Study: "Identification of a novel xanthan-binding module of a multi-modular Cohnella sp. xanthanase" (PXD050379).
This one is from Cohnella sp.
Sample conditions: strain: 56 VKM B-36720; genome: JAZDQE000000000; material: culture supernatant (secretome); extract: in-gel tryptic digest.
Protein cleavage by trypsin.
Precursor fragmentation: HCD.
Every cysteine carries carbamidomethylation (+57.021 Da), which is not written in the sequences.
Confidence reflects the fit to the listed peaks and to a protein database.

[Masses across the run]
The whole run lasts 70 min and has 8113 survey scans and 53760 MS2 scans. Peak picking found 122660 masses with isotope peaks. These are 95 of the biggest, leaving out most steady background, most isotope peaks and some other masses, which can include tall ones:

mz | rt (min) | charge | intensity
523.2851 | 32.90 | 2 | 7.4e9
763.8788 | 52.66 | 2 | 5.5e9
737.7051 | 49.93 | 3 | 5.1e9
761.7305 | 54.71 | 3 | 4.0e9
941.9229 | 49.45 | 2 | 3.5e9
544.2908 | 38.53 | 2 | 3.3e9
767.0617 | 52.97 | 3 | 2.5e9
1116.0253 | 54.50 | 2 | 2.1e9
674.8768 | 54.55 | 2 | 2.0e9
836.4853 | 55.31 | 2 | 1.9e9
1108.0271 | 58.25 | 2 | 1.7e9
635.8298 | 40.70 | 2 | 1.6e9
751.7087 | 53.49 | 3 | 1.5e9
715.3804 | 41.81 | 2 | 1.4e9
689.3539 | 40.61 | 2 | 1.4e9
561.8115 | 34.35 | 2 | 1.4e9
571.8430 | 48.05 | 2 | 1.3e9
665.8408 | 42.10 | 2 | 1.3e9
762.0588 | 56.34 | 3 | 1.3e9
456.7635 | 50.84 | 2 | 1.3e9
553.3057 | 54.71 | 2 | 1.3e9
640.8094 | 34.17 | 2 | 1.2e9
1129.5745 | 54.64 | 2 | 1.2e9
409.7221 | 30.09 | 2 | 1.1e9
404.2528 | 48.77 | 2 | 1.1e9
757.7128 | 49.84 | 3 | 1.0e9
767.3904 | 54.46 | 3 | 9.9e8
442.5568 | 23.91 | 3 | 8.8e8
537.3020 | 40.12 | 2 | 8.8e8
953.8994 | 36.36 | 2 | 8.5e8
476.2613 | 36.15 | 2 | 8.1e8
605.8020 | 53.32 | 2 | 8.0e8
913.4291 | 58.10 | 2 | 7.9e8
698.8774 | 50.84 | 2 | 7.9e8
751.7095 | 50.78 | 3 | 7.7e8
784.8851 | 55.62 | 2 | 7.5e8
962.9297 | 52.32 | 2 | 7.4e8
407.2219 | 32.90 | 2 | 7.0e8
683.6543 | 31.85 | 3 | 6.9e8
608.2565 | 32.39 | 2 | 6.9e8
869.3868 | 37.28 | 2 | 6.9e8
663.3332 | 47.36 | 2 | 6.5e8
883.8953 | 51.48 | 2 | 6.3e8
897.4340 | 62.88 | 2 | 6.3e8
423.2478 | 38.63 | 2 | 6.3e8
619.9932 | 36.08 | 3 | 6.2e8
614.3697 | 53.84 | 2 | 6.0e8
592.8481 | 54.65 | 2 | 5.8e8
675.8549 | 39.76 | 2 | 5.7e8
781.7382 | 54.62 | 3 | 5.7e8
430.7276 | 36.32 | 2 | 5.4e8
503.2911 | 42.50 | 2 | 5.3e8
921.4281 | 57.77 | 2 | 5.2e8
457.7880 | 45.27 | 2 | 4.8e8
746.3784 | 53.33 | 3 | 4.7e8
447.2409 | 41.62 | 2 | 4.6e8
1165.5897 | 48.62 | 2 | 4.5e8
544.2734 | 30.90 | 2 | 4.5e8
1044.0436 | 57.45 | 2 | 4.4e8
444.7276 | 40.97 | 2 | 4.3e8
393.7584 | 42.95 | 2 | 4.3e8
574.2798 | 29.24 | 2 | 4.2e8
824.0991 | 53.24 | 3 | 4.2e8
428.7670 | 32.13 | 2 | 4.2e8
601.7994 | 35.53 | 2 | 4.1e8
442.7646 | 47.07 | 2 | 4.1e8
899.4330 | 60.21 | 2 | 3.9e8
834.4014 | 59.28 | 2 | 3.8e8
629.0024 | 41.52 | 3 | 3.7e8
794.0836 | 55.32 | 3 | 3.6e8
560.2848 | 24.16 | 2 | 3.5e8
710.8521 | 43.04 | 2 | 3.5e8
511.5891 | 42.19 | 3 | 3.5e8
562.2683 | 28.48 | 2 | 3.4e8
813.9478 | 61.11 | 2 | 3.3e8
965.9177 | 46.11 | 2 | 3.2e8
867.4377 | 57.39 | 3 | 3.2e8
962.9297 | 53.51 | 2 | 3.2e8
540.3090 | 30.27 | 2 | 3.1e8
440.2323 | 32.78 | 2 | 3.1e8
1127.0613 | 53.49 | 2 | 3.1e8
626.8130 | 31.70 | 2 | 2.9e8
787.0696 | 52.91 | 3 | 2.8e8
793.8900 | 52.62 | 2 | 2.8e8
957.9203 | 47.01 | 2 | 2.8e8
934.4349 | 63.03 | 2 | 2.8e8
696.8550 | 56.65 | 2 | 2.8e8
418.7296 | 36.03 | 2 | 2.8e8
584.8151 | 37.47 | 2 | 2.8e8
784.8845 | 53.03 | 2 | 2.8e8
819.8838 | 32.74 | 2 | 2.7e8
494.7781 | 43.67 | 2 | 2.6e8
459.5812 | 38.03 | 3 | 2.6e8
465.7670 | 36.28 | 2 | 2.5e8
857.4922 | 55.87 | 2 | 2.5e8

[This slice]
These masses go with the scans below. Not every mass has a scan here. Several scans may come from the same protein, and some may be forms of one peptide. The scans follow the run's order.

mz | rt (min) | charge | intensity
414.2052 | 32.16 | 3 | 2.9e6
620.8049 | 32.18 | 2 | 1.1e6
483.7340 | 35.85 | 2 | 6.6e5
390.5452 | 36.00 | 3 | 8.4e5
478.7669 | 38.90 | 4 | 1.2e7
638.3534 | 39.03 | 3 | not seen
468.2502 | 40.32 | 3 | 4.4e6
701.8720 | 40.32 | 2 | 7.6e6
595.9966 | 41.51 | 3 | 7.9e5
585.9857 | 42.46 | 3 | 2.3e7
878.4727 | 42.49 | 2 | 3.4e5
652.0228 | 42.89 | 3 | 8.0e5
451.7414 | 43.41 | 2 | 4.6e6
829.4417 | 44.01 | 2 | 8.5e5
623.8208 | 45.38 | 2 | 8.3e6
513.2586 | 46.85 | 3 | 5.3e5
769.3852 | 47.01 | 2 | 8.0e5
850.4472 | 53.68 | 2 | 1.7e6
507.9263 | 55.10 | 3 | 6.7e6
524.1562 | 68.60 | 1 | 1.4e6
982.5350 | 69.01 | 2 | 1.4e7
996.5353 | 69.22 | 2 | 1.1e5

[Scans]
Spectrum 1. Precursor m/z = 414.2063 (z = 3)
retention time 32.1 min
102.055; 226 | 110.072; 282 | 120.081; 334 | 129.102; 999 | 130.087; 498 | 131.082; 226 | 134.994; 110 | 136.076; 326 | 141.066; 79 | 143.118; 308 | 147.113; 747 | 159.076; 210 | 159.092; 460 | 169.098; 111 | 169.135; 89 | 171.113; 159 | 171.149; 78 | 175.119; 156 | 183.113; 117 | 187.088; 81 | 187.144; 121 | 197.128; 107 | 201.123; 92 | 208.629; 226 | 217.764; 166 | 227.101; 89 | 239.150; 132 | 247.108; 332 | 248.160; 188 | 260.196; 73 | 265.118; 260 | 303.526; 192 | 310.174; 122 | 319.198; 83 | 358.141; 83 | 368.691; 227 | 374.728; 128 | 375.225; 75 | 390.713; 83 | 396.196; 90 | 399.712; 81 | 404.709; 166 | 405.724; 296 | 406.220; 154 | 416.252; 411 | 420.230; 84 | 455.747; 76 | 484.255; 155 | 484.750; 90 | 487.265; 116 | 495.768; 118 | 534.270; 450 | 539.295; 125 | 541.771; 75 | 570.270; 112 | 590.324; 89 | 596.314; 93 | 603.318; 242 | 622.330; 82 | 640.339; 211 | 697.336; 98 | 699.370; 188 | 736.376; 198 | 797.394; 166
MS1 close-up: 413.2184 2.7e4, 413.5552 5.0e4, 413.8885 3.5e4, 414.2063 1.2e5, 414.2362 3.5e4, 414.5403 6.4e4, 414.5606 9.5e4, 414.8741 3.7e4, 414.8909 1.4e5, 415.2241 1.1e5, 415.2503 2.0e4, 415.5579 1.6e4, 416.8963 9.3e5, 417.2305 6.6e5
Interpretation: TGDGLGHPEMVK
Assignment confidence: very strong
Next best: none
From: Putative NAD(P)H nitroreductase (KB449_34785, A0ABT6TTH9, Cohnella hashimotonis)
Labelled peaks:
147.113 → y1+
603.318 → y5+
797.394 → y7+
455.747 → y8++
484.255 → y9++
541.771 → y10++
570.270 → y11++
159.076 → b2+
129.102 → y1-H2O+
130.087 → y1-NH3+
141.066 → b2-H2O+
131.082 → a2+
358.141 → PEM internal
102.055 → Imm-E
110.072 → Imm-H

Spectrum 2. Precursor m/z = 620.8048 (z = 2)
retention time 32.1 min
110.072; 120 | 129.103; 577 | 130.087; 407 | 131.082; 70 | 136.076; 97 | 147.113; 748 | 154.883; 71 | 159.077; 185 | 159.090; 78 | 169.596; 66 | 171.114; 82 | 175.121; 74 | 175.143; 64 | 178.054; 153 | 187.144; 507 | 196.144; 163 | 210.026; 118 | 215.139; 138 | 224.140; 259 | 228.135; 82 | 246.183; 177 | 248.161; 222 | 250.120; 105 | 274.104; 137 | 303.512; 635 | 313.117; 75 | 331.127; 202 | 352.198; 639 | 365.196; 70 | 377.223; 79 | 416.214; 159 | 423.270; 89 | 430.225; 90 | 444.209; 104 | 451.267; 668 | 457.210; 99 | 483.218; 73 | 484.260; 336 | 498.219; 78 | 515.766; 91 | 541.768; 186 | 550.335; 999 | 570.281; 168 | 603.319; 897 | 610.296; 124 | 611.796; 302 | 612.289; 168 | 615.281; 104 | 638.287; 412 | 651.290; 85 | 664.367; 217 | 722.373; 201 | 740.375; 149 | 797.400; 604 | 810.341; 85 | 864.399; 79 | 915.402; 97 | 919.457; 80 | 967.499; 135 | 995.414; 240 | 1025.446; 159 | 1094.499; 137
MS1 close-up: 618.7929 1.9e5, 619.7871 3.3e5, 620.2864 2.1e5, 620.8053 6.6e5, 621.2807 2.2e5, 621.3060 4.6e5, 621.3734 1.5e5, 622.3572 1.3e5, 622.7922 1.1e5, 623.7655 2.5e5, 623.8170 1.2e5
Same neutral mass as scan 1, in a different charge state and at about the same time. Shared peaks include that scan's b2+, y1+, y5+, y7+, y9++, y10++ and y11++.
Interpretation: TGDGLGHPEMVK
Assignment confidence: very strong
Next best: none
From: Putative NAD(P)H nitroreductase (KB449_34785, A0ABT6TTH9, Cohnella hashimotonis)
Labelled peaks:
147.113 → y1+
246.183 → y2+
377.223 → y3+
603.319 → y5+
740.375 → y6+
797.400 → y7+
967.499 → y9+
484.260 → y9++
541.768 → y10++
570.281 → y11++
159.077 → b2+
274.104 → b3+
331.127 → b4+
444.209 → b5+
638.287 → b7+
864.399 → b9+
995.414 → b10+
498.219 → b10++
1094.499 → b11+
129.103 → y1-H2O+
130.087 → y1-NH3+
722.373 → y6-H2O+
313.117 → b4-H2O+
483.218 → b6-H2O+
131.082 → a2+
416.214 → a5+
610.296 → a7+
611.796 → p-H2O++
612.289 → p-NH3++
171.114 → GL internal
228.135 → GLG internal
365.196 → GLGH internal
457.210 → PEMV internal
110.072 → Imm-H

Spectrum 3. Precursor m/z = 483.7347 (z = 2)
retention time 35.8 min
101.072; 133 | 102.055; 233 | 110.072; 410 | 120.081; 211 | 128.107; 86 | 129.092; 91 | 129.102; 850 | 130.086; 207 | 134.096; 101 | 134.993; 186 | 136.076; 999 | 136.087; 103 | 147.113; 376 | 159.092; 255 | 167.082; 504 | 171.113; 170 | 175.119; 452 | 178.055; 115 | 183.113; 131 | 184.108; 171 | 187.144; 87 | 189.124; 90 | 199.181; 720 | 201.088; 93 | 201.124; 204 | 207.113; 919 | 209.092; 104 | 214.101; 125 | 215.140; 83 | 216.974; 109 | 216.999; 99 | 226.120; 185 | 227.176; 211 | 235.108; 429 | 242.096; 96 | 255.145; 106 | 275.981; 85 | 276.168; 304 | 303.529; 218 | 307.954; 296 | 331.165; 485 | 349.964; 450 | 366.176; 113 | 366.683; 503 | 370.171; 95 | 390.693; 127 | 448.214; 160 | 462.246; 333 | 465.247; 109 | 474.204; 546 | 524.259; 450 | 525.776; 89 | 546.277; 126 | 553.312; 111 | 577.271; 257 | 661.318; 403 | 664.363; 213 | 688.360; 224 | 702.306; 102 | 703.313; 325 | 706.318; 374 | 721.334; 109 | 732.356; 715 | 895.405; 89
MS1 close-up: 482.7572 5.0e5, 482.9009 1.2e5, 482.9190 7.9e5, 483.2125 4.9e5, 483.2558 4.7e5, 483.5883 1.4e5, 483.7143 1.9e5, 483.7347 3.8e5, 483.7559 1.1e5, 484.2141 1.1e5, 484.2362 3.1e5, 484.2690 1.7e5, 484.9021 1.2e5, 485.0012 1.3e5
Interpretation: AYAHYRW
Assignment confidence: strong
Next best: none
From: Small ribosomal subunit protein uS7 (rpsG, A0ABT6T9Q2, Cohnella hashimotonis)
Labelled peaks:
524.259 → y3+
661.318 → y4+
331.165 → y4++
732.356 → y5+
366.683 → y5++
895.405 → y6+
448.214 → y6++
235.108 → b2+
207.113 → a2+
110.072 → Imm-H
136.076 → Imm-Y
159.092 → Imm-W

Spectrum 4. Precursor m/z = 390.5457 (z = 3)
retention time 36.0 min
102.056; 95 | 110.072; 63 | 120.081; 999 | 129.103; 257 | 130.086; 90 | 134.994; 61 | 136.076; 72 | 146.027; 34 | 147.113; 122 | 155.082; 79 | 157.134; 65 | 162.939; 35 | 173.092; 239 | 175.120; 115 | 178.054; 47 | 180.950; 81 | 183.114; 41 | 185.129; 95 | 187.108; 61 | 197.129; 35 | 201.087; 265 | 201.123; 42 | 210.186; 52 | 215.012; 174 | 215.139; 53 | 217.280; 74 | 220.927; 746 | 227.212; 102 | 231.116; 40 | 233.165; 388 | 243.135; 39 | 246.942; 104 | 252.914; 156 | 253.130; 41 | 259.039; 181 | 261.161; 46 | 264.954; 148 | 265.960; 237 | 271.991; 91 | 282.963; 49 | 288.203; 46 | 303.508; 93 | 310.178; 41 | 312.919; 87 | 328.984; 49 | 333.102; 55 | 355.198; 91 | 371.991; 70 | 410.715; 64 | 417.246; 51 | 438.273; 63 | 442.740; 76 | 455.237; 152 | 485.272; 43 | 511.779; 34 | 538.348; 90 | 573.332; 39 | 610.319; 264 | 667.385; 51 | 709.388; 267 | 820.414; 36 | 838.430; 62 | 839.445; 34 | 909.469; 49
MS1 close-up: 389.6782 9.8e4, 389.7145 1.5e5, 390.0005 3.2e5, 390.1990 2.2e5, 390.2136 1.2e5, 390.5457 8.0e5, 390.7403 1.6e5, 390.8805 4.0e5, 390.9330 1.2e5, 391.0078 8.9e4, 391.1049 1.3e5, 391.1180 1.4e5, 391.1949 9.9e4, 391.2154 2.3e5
Interpretation: not identified

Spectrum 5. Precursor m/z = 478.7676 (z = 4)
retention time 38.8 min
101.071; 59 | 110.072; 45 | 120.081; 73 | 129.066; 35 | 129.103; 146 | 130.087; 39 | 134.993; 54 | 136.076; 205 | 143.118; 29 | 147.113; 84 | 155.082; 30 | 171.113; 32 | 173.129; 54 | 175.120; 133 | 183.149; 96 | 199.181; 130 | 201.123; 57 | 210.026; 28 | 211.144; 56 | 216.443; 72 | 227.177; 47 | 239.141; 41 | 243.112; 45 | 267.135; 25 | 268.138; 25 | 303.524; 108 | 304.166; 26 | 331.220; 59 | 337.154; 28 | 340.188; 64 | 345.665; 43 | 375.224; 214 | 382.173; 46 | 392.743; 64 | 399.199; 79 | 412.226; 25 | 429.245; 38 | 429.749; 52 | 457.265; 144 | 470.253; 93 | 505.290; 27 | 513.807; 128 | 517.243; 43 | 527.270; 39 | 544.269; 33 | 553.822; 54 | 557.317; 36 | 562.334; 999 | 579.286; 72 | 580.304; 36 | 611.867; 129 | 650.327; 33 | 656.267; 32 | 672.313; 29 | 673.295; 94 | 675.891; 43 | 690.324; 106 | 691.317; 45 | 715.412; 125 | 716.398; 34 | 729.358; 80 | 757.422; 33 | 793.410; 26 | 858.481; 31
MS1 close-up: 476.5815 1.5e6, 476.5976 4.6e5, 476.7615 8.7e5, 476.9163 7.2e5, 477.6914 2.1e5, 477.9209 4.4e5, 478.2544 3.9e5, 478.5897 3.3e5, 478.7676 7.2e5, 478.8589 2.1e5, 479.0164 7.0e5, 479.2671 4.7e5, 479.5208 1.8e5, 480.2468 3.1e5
Interpretation: VGGANYQVPIEVKPERR
Assignment confidence: very strong
Next best: none
From: Small ribosomal subunit protein uS7 (rpsG, A0ABT6T9Q2, Cohnella hashimotonis)
Labelled peaks:
175.120 → y1+
331.220 → y2+
557.317 → y4+
392.743 → y6++
457.265 → y7++
513.807 → y8++
562.334 → y9++
375.224 → y9+++
611.867 → y10++
675.891 → y11++
757.422 → y12++
505.290 → y12+++
399.199 → b5+
690.324 → b7+
553.822 → y9-NH3++
382.173 → b5-NH3+
672.313 → b7-H2O+
673.295 → b7-NH3+
129.103 → a2+
129.066 → GA internal
183.149 → PI-CO internal
211.144 → PI internal
340.188 → PIE internal
101.071 → Imm-Q
136.076 → Imm-Y

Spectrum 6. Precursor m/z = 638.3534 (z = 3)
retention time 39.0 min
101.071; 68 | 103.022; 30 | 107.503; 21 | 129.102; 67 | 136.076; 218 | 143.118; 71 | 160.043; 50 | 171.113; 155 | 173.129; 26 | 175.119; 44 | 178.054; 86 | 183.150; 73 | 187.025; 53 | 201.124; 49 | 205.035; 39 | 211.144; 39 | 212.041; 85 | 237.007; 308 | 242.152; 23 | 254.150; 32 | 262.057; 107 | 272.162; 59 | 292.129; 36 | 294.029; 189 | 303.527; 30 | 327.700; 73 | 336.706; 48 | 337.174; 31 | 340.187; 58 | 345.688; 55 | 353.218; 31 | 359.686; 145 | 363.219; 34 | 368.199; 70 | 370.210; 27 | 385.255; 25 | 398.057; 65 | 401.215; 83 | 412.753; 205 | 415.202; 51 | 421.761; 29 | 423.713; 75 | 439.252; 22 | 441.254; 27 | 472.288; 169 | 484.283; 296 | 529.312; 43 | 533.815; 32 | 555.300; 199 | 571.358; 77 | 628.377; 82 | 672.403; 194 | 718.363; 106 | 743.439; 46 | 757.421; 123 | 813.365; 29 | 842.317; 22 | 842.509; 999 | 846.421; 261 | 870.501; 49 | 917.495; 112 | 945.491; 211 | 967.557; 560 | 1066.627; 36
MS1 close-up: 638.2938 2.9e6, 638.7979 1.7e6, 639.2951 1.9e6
Interpretation: RVGGANYQVPIEVKPER isolated at M+1
Assignment confidence: very strong
Next best: none
From: Small ribosomal subunit protein uS7 (rpsG, A0ABT6T9Q2, Cohnella hashimotonis)
Labelled peaks:
175.119 → y1+
401.215 → y3+
529.312 → y4+
628.377 → y5+
757.421 → y6+
870.501 → y7+
967.557 → y8+
484.283 → y8++
1066.627 → y9+
533.815 → y9++
441.254 → b5+
555.300 → b6+
718.363 → b7+
359.686 → b7++
846.421 → b8+
423.713 → b8++
945.491 → b9+
370.210 → y6-H2O++
415.202 → b8-NH3++
917.495 → a9+
340.187 → PIE internal
439.252 → VPIE internal
101.071 → Imm-Q
136.076 → Imm-Y

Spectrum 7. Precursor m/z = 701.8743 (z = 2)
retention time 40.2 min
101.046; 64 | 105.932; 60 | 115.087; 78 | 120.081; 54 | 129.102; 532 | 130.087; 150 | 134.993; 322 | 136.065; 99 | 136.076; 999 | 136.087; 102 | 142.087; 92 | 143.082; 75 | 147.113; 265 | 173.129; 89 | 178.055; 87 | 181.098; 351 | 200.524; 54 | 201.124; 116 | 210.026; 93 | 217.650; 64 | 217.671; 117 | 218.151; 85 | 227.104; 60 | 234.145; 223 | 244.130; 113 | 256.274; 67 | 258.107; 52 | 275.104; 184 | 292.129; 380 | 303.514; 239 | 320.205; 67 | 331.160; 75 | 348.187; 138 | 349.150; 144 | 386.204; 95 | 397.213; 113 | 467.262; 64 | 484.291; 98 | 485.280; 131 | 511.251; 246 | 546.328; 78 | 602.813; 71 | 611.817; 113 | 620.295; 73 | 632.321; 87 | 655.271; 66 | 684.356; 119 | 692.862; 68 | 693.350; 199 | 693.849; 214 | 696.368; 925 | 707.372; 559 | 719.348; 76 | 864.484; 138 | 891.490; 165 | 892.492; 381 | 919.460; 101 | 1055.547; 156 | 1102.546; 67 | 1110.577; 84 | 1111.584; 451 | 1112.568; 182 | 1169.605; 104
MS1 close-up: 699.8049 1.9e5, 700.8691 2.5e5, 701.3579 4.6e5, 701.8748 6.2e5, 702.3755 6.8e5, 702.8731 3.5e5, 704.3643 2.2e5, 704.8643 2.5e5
Interpretation: RDVLPDPVYNSK
Assignment confidence: very strong
Next best: none
From: Small ribosomal subunit protein uS7 (rpsG, A0ABT6T9Q2, Cohnella hashimotonis)
Labelled peaks:
147.113 → y1+
234.145 → y2+
348.187 → y3+
511.251 → y4+
707.372 → y6+
919.460 → y8+
484.291 → b4+
696.368 → b6+
397.213 → b7++
892.492 → b8+
1055.547 → b9+
1169.605 → b10+
129.102 → y1-H2O+
130.087 → y1-NH3+
331.160 → y3-NH3+
467.262 → b4-NH3+
620.295 → b11-NH3++
692.862 → p-H2O++
693.350 → p-NH3++
136.076 → Imm-Y
693.849 → p-NH3++ isotope

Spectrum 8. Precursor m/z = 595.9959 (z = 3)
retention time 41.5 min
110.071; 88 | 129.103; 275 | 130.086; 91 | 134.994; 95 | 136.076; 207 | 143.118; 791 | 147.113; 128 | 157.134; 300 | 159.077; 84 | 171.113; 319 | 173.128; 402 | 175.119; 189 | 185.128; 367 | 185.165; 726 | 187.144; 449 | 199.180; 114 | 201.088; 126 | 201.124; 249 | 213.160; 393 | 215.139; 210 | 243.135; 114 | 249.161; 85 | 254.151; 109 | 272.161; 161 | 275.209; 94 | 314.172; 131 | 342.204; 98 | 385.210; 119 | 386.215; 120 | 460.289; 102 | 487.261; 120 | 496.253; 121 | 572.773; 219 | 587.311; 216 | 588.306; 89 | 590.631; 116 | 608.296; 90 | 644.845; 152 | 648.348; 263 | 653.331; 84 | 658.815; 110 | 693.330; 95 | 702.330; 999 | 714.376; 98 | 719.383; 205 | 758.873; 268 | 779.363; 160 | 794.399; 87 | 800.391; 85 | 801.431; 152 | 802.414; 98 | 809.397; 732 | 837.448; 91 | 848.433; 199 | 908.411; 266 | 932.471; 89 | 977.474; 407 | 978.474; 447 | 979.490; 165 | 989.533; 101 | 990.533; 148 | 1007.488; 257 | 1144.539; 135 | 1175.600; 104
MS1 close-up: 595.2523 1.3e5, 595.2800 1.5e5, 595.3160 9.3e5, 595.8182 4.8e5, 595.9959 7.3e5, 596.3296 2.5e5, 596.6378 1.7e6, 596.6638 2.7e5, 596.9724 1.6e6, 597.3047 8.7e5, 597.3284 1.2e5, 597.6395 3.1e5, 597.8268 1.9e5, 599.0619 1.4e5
Interpretation: LAAEILDASNNTGAAVKK
Assignment confidence: strong
Next best: none
From: Small ribosomal subunit protein uS7 (rpsG, A0ABT6T9Q2, Cohnella hashimotonis)
Labelled peaks:
147.113 → y1+
275.209 → y2+
989.533 → y10+
1175.600 → y12+
588.306 → y12++
644.845 → y13++
801.431 → y16++
185.128 → b2+
385.210 → b4+
129.103 → y1-H2O+
130.086 → y1-NH3+
157.134 → a2+
Apparently also in the isolation window: GITISTAHVEYETPNR [z=3] - b2+ 171.113, y1+ 175.119, b3+ 272.161, y3+ 386.215, y4+ 487.261, y7+ 908.411, y8+ 1007.488, y9+ 1144.539

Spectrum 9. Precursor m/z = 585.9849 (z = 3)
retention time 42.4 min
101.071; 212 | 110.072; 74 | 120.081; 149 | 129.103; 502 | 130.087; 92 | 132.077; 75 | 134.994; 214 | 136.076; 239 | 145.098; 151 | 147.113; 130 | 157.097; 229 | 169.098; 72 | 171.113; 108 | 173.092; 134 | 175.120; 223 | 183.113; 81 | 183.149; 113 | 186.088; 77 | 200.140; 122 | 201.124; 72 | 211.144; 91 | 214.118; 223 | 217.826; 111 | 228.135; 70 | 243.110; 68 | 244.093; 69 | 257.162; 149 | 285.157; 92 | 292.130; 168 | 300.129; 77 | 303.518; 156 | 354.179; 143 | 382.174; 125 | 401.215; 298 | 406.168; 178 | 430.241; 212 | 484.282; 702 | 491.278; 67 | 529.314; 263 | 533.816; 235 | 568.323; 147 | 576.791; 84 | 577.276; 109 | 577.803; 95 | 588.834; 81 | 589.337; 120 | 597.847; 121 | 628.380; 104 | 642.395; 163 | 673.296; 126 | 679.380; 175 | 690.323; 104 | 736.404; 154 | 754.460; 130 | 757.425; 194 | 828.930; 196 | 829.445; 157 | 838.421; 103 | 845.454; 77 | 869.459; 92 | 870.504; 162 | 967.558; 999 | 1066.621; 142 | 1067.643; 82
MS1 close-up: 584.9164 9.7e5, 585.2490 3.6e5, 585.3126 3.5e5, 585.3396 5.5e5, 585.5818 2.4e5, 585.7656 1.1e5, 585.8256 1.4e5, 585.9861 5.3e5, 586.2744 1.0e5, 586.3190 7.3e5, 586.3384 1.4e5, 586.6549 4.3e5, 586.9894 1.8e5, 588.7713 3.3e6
Relative to scan 5, this peptide measures about 156.11 Da lighter. Shared peaks include that scan's b7+ and y1+. Moved by the same mass, divided by the ion's charge: that scan's y4+ to 401.215 (y3+ here), y9++ to 484.282 (y8++ here), y10++ to 533.816 (y9++ here), y11++ to 597.847 (y10++ here), y12++ to 679.380 (y11++ here).
Interpretation: VGGANYQVPIEVKPER
Assignment confidence: very strong
Next best: none
From: Small ribosomal subunit protein uS7 (rpsG, A0ABT6T9Q2, Cohnella hashimotonis)
Labelled peaks:
175.120 → y1+
401.215 → y3+
529.314 → y4+
628.380 → y5+
757.425 → y6+
870.504 → y7+
967.558 → y8+
484.282 → y8++
1066.621 → y9+
533.816 → y9++
597.847 → y10++
679.380 → y11++
736.404 → y12++
828.930 → y15++
157.097 → b2+
214.118 → b3+
285.157 → b4+
690.323 → b7+
588.834 → y10-H2O++
589.337 → y10-NH3++
382.174 → b5-NH3+
673.296 → b7-NH3+
129.103 → a2+
257.162 → a4+
183.149 → PI-CO internal
186.088 → AN internal
200.140 → QV-CO internal
211.144 → PI internal
228.135 → QV internal
243.110 → GAN internal
292.130 → YQ internal
300.129 → GGAN internal
101.071 → Imm-Q
136.076 → Imm-Y

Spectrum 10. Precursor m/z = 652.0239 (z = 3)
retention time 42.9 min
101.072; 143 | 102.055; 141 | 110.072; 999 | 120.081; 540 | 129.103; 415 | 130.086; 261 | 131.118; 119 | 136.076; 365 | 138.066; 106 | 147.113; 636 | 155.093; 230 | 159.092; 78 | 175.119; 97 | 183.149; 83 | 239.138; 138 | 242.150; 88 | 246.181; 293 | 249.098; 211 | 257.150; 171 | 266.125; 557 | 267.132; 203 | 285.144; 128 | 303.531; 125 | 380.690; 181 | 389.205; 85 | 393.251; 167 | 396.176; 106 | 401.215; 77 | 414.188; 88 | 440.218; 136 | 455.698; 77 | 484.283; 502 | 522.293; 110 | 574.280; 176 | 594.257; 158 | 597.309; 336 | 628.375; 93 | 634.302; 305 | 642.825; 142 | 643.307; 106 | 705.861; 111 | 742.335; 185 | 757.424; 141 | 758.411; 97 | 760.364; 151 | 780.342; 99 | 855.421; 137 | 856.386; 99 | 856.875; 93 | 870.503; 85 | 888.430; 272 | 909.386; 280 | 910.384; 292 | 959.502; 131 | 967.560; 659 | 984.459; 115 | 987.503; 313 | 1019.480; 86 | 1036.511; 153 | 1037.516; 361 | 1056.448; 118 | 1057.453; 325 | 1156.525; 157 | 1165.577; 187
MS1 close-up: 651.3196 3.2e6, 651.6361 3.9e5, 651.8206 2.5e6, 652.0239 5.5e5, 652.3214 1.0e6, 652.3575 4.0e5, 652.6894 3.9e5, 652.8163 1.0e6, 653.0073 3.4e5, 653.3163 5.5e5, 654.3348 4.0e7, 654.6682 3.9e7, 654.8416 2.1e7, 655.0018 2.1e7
Compared with scan 9, the neutral mass is about 198.12 Da heavier. The peaks in common include that scan's y1+, y3+, y5+, y6+, y7+, y8+ and y8++. Shifted by that mass: scan 9's b7+ to 888.430 (b8+ here).
Interpretation: (ac)-RVGGANYQVPIEVKPER
Assignment confidence: weak
Next best: none
From: Small ribosomal subunit protein uS7 (rpsG, A0ABT6T9Q2, Cohnella hashimotonis), if the peptide is right
Labelled peaks:
175.119 → y1+
401.215 → y3+
628.375 → y5+
757.424 → y6+
870.503 → y7+
967.560 → y8+
484.283 → y8++
597.309 → b6+
760.364 → b7+
380.690 → b7++
888.430 → b8+
987.503 → b9+
959.502 → a9+
101.072 → Imm-Q
102.055 → Imm-E
136.076 → Imm-Y

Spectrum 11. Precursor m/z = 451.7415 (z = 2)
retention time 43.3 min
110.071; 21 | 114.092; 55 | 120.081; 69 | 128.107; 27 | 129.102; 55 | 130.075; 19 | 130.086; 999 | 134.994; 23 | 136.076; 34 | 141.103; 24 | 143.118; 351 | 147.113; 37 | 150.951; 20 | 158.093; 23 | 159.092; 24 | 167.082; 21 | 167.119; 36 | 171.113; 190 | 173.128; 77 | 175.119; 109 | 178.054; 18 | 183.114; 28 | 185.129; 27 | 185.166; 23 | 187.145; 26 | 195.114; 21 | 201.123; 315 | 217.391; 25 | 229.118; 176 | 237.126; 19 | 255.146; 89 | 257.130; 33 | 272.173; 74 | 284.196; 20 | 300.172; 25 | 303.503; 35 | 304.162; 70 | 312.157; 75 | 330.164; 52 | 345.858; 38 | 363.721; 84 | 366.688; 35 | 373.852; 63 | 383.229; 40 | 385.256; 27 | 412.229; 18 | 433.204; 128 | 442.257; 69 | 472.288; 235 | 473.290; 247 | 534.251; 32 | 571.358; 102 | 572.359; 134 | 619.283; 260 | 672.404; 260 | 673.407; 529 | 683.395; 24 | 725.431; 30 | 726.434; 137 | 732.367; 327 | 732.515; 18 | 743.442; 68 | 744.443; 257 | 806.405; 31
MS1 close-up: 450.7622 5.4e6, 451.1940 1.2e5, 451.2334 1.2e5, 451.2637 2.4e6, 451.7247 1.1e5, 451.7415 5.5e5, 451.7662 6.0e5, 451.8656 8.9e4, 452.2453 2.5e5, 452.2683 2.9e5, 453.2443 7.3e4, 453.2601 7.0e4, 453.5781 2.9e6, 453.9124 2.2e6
Interpretation: AVLWEER
Assignment confidence: moderate
Next best: none
From: Putative NAD(P)H nitroreductase (KB449_34785, A0ABT6TTH9, Cohnella hashimotonis), if the peptide is right
Labelled peaks:
175.119 → y1+
304.162 → y2+
433.204 → y3+
619.283 → y4+
732.367 → y5+
366.688 → y5++
171.113 → b2+
284.196 → b3+
158.093 → y1-NH3+
143.118 → a2+
159.092 → Imm-W

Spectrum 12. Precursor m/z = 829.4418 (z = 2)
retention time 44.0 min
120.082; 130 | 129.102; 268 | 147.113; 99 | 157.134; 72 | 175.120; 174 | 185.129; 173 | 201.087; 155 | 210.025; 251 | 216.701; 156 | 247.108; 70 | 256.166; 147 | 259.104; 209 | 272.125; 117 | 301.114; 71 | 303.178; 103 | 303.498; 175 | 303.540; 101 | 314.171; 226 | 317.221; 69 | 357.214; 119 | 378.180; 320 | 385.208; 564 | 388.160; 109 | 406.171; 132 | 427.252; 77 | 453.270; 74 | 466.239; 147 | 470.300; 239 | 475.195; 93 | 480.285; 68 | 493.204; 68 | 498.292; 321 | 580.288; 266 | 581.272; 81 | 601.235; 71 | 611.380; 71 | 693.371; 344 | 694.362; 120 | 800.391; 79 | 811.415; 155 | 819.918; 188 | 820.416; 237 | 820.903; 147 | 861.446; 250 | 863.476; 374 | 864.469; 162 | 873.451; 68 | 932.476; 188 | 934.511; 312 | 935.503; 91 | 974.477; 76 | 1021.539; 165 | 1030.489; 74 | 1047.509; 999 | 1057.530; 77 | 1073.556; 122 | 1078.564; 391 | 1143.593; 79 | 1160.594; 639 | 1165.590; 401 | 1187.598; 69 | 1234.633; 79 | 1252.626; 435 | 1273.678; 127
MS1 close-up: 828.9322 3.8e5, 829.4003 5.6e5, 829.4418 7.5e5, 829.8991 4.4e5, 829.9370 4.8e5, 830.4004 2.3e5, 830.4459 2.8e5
Relative to scan 8, this peptide measures about 128.10 Da lighter. The peaks in common include that scan's b2+, b4+ and y1+. Shifted by that mass: scan 8's y10+ to 861.446 (y9+ here), y12+ to 1047.509 (y11+ here).
Interpretation: LAAEILDASNNTGAAVK
Assignment confidence: very strong
Next best: none
From: Small ribosomal subunit protein uS7 (rpsG, A0ABT6T9Q2, Cohnella hashimotonis)
Labelled peaks:
147.113 → y1+
317.221 → y3+
861.446 → y9+
932.476 → y10+
1047.509 → y11+
1160.594 → y12+
1273.678 → y13+
185.129 → b2+
256.166 → b3+
385.208 → b4+
498.292 → b5+
611.380 → b6+
129.102 → y1-H2O+
1030.489 → y11-NH3+
480.285 → b5-H2O+
1252.626 → b13-H2O+
157.134 → a2+
357.214 → a4+
470.300 → a5+
272.125 → AAE internal
314.171 → AEI internal

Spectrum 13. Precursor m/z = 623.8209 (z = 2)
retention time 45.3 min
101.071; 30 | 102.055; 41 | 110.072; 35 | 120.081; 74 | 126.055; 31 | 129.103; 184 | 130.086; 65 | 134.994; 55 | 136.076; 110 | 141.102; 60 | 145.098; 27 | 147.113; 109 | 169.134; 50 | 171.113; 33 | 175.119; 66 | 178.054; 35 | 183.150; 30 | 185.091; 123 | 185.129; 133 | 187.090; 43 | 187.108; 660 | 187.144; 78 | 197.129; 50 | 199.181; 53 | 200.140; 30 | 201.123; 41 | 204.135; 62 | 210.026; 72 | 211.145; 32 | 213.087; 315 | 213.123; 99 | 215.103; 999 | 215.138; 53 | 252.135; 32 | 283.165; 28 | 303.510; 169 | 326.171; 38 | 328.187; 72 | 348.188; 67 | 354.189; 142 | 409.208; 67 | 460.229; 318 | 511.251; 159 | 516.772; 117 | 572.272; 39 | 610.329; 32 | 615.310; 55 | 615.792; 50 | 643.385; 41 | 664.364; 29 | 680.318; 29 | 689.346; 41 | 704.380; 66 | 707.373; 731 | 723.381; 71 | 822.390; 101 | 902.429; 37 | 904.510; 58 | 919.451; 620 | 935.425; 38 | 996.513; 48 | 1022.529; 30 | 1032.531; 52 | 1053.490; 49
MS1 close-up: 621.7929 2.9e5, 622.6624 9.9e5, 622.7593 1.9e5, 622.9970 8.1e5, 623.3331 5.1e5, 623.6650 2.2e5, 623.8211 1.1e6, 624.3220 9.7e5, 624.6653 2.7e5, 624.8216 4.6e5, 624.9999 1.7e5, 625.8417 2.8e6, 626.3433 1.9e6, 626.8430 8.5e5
Relative to scan 7, the neutral mass is about 156.11 Da lighter. Shared peaks include that scan's y1+, y3+, y4+, y6+ and y8+. Shifted by that mass: scan 7's b4+ to 328.187 (b3+ here).
Interpretation: DVLPDPVYNSK
Assignment confidence: very strong
Next best: none
From: Small ribosomal subunit protein uS7 (rpsG, A0ABT6T9Q2, Cohnella hashimotonis)
Labelled peaks:
147.113 → y1+
348.188 → y3+
511.251 → y4+
707.373 → y6+
354.189 → y6++
919.451 → y8+
460.229 → y8++
1032.531 → y9+
516.772 → y9++
215.103 → b2+
328.187 → b3+
129.103 → y1-H2O+
130.086 → y1-NH3+
902.429 → y8-NH3+
187.108 → a2+
615.310 → p-NH3++
169.134 → PV-CO internal
183.150 → LP-CO internal
185.091 → PD-CO internal
197.129 → PV internal
211.145 → LP internal
213.087 → PD internal
326.171 → LPD internal
409.208 → PDPV internal
572.272 → PDPVY internal
136.076 → Imm-Y

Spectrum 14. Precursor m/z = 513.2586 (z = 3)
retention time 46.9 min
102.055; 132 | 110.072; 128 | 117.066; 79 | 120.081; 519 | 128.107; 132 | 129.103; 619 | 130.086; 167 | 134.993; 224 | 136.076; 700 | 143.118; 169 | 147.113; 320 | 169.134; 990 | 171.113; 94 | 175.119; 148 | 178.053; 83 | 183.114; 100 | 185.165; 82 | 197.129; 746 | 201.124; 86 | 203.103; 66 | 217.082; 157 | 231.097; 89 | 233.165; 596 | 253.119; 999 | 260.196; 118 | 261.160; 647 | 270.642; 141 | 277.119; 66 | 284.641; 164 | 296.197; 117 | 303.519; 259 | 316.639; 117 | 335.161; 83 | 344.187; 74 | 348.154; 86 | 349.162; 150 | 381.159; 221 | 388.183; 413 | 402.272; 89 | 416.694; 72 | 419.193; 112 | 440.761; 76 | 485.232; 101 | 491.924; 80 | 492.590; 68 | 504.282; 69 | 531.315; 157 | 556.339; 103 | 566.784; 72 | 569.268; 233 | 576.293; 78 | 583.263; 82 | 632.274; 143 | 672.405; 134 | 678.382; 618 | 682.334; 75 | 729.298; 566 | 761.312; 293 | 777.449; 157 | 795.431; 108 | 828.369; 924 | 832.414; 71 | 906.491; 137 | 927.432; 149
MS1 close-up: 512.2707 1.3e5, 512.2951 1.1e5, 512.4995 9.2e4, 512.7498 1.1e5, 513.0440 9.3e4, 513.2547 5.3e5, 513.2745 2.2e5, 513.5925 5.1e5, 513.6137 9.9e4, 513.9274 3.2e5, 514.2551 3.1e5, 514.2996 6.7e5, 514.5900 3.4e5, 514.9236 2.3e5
Interpretation: SGKDPM(ox)EVFEAAIK
Assignment confidence: very strong
Next best: none
From: Small ribosomal subunit protein uS7 (rpsG, A0ABT6T9Q2, Cohnella hashimotonis)
Labelled peaks:
147.113 → y1+
260.196 → y2+
402.272 → y4+
531.315 → y5+
678.382 → y6+
777.449 → y7+
906.491 → y8+
388.183 → b4+
485.232 → b5+
632.274 → b6+
316.639 → b6++
761.312 → b7+
381.159 → b7++
129.103 → y1-H2O+
130.086 → y1-NH3+
566.784 → y10-H2O++
117.066 → a2+
491.924 → p-CH4SO+++
348.154 → FEA internal
419.193 → FEAA internal
102.055 → Imm-E
120.081 → Imm-F

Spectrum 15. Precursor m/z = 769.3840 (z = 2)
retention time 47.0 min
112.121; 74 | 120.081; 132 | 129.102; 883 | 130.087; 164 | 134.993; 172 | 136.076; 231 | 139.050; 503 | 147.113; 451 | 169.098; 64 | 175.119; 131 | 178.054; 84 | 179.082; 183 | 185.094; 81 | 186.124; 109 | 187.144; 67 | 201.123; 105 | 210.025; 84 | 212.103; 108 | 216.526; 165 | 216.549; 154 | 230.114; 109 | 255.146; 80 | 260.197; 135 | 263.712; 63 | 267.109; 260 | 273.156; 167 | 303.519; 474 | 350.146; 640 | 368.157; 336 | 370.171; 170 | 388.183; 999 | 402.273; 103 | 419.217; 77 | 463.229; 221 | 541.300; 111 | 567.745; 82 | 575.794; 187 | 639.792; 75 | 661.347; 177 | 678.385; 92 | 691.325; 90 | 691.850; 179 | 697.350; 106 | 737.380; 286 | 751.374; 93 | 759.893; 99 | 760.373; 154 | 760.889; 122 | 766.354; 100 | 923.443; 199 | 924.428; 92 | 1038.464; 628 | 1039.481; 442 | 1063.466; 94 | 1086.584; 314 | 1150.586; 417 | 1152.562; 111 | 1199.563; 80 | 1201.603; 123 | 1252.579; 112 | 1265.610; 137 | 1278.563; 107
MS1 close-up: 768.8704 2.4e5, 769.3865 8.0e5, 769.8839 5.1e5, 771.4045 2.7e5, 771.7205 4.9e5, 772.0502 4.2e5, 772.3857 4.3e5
The same neutral mass as scan 14, at another charge and at about the same time. Recurring here: scan 14's b4+, y1+, y2+, y4+ and y6+.
Interpretation: SGKDPM(ox)EVFEAAIK
Assignment confidence: very strong
Next best: none
From: Small ribosomal subunit protein uS7 (rpsG, A0ABT6T9Q2, Cohnella hashimotonis)
Labelled peaks:
147.113 → y1+
260.197 → y2+
402.273 → y4+
678.385 → y6+
1150.586 → y10+
575.794 → y10++
1265.610 → y11+
697.350 → y12++
273.156 → b3+
388.183 → b4+
1278.563 → b12+
639.792 → b12++
129.102 → y1-H2O+
130.087 → y1-NH3+
661.347 → y6-NH3+
1086.584 → y10-CH4SO+
255.146 → b3-H2O+
370.171 → b4-H2O+
737.380 → p-CH4SO++
760.373 → p-H2O++
120.081 → Imm-F

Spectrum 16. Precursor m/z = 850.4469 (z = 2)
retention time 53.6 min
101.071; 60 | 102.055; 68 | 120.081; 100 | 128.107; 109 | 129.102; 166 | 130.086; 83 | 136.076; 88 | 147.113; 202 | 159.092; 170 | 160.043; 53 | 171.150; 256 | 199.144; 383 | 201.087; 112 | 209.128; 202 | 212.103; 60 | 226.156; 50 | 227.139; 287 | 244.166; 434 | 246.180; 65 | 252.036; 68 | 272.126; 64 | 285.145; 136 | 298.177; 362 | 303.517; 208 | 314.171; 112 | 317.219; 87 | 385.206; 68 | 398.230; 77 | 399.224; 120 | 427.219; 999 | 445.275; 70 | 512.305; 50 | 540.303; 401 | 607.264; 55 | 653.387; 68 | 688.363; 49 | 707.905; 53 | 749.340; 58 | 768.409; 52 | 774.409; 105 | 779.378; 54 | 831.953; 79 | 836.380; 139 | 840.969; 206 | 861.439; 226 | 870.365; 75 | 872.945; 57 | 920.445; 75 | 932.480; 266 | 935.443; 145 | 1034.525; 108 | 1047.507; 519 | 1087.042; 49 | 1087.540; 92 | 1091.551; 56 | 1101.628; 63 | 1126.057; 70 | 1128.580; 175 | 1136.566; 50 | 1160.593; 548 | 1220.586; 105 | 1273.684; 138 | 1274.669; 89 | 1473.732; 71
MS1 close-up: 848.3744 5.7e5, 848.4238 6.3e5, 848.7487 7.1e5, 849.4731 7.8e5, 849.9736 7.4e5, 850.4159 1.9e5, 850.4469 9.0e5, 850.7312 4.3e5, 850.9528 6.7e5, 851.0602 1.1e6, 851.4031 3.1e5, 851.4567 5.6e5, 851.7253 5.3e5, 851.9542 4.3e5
Against scan 12, the neutral mass is about 42.01 Da heavier. The peaks in common include that scan's y1+, y3+, y9+, y10+, y11+, y12+ and y13+. Moved by the same mass: scan 12's b2+ to 227.139, b3+ to 298.177, b4+ to 427.219, b5+ to 540.303, b6+ to 653.387.
Interpretation: (ac)-LAAEILDASNNTGAAVK
Assignment confidence: strong
Next best: none
From: Small ribosomal subunit protein uS7 (rpsG, A0ABT6T9Q2, Cohnella hashimotonis)
Labelled peaks:
147.113 → y1+
246.180 → y2+
317.219 → y3+
445.275 → y5+
774.409 → y8+
861.439 → y9+
932.480 → y10+
1047.507 → y11+
1160.593 → y12+
1273.684 → y13+
227.139 → b2+
298.177 → b3+
427.219 → b4+
540.303 → b5+
653.387 → b6+
768.409 → b7+
129.102 → y1-H2O+
130.086 → y1-NH3+
209.128 → b2-H2O+
1136.566 → b11-H2O+
128.107 → a1+
199.144 → a2+
399.224 → a4+
512.305 → a5+
201.087 → AE internal
272.126 → AAE internal
314.171 → AEI internal
385.206 → AAEI internal
102.055 → Imm-E

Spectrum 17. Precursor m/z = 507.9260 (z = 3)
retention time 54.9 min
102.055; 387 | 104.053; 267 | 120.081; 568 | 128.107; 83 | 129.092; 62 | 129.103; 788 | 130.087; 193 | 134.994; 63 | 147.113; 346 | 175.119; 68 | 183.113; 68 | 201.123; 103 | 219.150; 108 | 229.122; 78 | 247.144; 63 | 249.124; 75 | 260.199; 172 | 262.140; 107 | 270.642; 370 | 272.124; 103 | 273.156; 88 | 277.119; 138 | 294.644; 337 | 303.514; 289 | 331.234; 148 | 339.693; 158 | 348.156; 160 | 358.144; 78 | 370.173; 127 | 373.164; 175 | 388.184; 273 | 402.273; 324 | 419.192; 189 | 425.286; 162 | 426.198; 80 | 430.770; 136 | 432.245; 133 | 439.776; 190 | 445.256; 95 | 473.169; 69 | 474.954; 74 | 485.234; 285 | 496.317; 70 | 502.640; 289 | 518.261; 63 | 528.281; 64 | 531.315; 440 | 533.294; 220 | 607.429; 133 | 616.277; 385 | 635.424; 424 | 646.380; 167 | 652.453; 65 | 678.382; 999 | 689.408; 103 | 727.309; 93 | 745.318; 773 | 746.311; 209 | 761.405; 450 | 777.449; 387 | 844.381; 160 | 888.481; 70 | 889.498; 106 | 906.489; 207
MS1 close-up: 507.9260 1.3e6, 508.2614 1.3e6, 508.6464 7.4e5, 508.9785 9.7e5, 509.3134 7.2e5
Relative to scan 15, the neutral mass is about 16.00 Da lighter. The peaks in common include scan 15's b3+, b4+, y1+, y2+, y4+ and y6+.
Interpretation: SGKDPMEVFEAAIK
Assignment confidence: very strong
Next best: none
From: Small ribosomal subunit protein uS7 (rpsG, A0ABT6T9Q2, Cohnella hashimotonis)
Labelled peaks:
147.113 → y1+
260.199 → y2+
331.234 → y3+
402.273 → y4+
531.315 → y5+
678.382 → y6+
339.693 → y6++
777.449 → y7+
906.489 → y8+
273.156 → b3+
388.184 → b4+
485.234 → b5+
616.277 → b6+
745.318 → b7+
373.164 → b7++
844.381 → b8+
129.103 → y1-H2O+
130.087 → y1-NH3+
888.481 → y8-H2O+
370.173 → b4-H2O+
727.309 → b7-H2O+
219.150 → VF-CO internal
247.144 → VF internal
249.124 → FE-CO internal
272.124 → EAA internal
277.119 → FE internal
348.156 → FEA internal
358.144 → PME internal
419.192 → FEAA internal
473.169 → DPME internal
102.055 → Imm-E
104.053 → Imm-M
120.081 → Imm-F

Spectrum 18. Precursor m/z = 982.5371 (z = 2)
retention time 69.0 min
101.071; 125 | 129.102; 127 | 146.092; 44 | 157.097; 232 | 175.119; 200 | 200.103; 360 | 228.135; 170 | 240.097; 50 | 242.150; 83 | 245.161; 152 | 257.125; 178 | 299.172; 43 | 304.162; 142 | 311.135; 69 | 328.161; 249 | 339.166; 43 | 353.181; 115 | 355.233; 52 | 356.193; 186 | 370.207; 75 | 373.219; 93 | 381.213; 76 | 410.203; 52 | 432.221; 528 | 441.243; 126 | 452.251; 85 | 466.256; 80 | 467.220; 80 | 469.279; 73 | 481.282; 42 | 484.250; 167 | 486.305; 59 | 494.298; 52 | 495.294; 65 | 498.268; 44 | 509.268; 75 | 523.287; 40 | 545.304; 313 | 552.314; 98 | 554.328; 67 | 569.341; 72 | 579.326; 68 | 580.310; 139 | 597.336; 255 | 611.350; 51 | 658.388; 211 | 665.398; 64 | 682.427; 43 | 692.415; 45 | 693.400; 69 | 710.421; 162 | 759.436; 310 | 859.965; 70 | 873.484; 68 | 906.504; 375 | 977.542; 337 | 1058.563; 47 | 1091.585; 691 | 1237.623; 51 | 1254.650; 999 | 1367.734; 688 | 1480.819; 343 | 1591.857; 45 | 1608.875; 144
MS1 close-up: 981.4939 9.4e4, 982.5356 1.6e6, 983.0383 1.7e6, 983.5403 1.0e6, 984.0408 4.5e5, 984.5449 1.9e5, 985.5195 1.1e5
Interpretation: GVAQQLLYNAFTLIQER
Assignment confidence: very strong
Next best: none
From: Small ribosomal subunit protein uS7 (rpsG, A0ABT6T9Q2, Cohnella hashimotonis)
Labelled peaks:
175.119 → y1+
304.162 → y2+
432.221 → y3+
545.304 → y4+
658.388 → y5+
759.436 → y6+
906.504 → y7+
977.542 → y8+
1091.585 → y9+
1254.650 → y10+
1367.734 → y11+
1480.819 → y12+
1608.875 → y13+
157.097 → b2+
228.135 → b3+
356.193 → b4+
484.250 → b5+
597.336 → b6+
710.421 → b7+
873.484 → b8+
1058.563 → b10+
1237.623 → y10-NH3+
1591.857 → y13-NH3+
859.965 → y14-H2O++
339.166 → b4-NH3+
467.220 → b5-NH3+
579.326 → b6-H2O+
580.310 → b6-NH3+
692.415 → b7-H2O+
693.400 → b7-NH3+
129.102 → a2+
569.341 → a6+
682.427 → a7+
200.103 → AQ internal
242.150 → QL internal
257.125 → QQ internal
299.172 → VAQ internal
328.161 → AQQ internal
355.233 → QLL internal
370.207 → QQL internal
441.243 → AQQL internal
101.071 → Imm-Q

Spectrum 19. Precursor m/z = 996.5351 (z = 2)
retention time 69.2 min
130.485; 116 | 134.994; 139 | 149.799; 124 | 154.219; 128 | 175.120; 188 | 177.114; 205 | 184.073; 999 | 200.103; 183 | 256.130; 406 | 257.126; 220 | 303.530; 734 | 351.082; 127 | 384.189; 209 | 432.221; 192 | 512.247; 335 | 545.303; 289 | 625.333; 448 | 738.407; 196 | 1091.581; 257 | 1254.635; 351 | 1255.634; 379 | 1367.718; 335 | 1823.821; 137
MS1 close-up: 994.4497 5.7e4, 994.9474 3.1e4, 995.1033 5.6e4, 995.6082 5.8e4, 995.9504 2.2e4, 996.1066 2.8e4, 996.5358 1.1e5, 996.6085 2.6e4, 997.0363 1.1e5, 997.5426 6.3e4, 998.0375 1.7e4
Compared with scan 18, the neutral mass is about 28.00 Da heavier. Recurring here: scan 18's y1+, y3+, y4+, y9+, y10+ and y11+. Moved by the same mass: that scan's b3+ to 256.130, b4+ to 384.189, b5+ to 512.247, b6+ to 625.333, b7+ to 738.407.
Interpretation: (fo)-GVAQQLLYNAFTLIQER
Assignment confidence: strong
Next best: none
From: Small ribosomal subunit protein uS7 (rpsG, A0ABT6T9Q2, Cohnella hashimotonis)
Labelled peaks:
175.120 → y1+
432.221 → y3+
545.303 → y4+
1091.581 → y9+
1254.635 → y10+
1367.718 → y11+
256.130 → b3+
384.189 → b4+
512.247 → b5+
625.333 → b6+
738.407 → b7+
200.103 → AQ internal
257.126 → QQ internal
1255.634 → y10+ isotope

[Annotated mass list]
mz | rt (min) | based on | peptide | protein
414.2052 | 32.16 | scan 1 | TGDGLGHPEMVK | Putative NAD(P)H nitroreductase (A0ABT6TTH9)
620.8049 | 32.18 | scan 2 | TGDGLGHPEMVK | Putative NAD(P)H nitroreductase (A0ABT6TTH9)
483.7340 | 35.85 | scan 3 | AYAHYRW | rpsG
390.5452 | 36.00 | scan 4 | unknown | -
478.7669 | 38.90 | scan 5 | VGGANYQVPIEVKPERR | rpsG
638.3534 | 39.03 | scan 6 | RVGGANYQVPIEVKPER isolated at M+1 | rpsG
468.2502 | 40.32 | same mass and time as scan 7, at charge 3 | RDVLPDPVYNSK | rpsG
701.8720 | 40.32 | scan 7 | RDVLPDPVYNSK | rpsG
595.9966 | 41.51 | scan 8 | LAAEILDASNNTGAAVKK | rpsG
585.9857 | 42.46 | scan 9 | VGGANYQVPIEVKPER | rpsG
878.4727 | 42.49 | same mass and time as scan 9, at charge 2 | VGGANYQVPIEVKPER | rpsG
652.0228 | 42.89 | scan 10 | (ac)-RVGGANYQVPIEVKPER (uncertain) | rpsG, if the peptide is right
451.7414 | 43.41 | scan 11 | AVLWEER (uncertain) | Putative NAD(P)H nitroreductase (A0ABT6TTH9), if the peptide is right
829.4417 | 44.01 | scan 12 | LAAEILDASNNTGAAVK | rpsG
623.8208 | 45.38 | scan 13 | DVLPDPVYNSK | rpsG
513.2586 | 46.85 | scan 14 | SGKDPM(ox)EVFEAAIK | rpsG
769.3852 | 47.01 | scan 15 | SGKDPM(ox)EVFEAAIK | rpsG
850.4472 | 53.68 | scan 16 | (ac)-LAAEILDASNNTGAAVK | rpsG
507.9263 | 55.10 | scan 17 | SGKDPMEVFEAAIK | rpsG
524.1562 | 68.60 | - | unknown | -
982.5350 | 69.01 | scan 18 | GVAQQLLYNAFTLIQER | rpsG
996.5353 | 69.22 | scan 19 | (fo)-GVAQQLLYNAFTLIQER | rpsG

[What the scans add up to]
- Scans 3, 5, 6, 7, 8, 9, 12, 13, 14, 15, 16, 17, 18 and 19: 10 peptides of Small ribosomal subunit protein uS7 (rpsG, A0ABT6T9Q2, Cohnella hashimotonis). These scans cover residues 10-21, 37-67, 79-96, 120-137 and 150-156 of its 156 residues. Scan 10 may belong here too.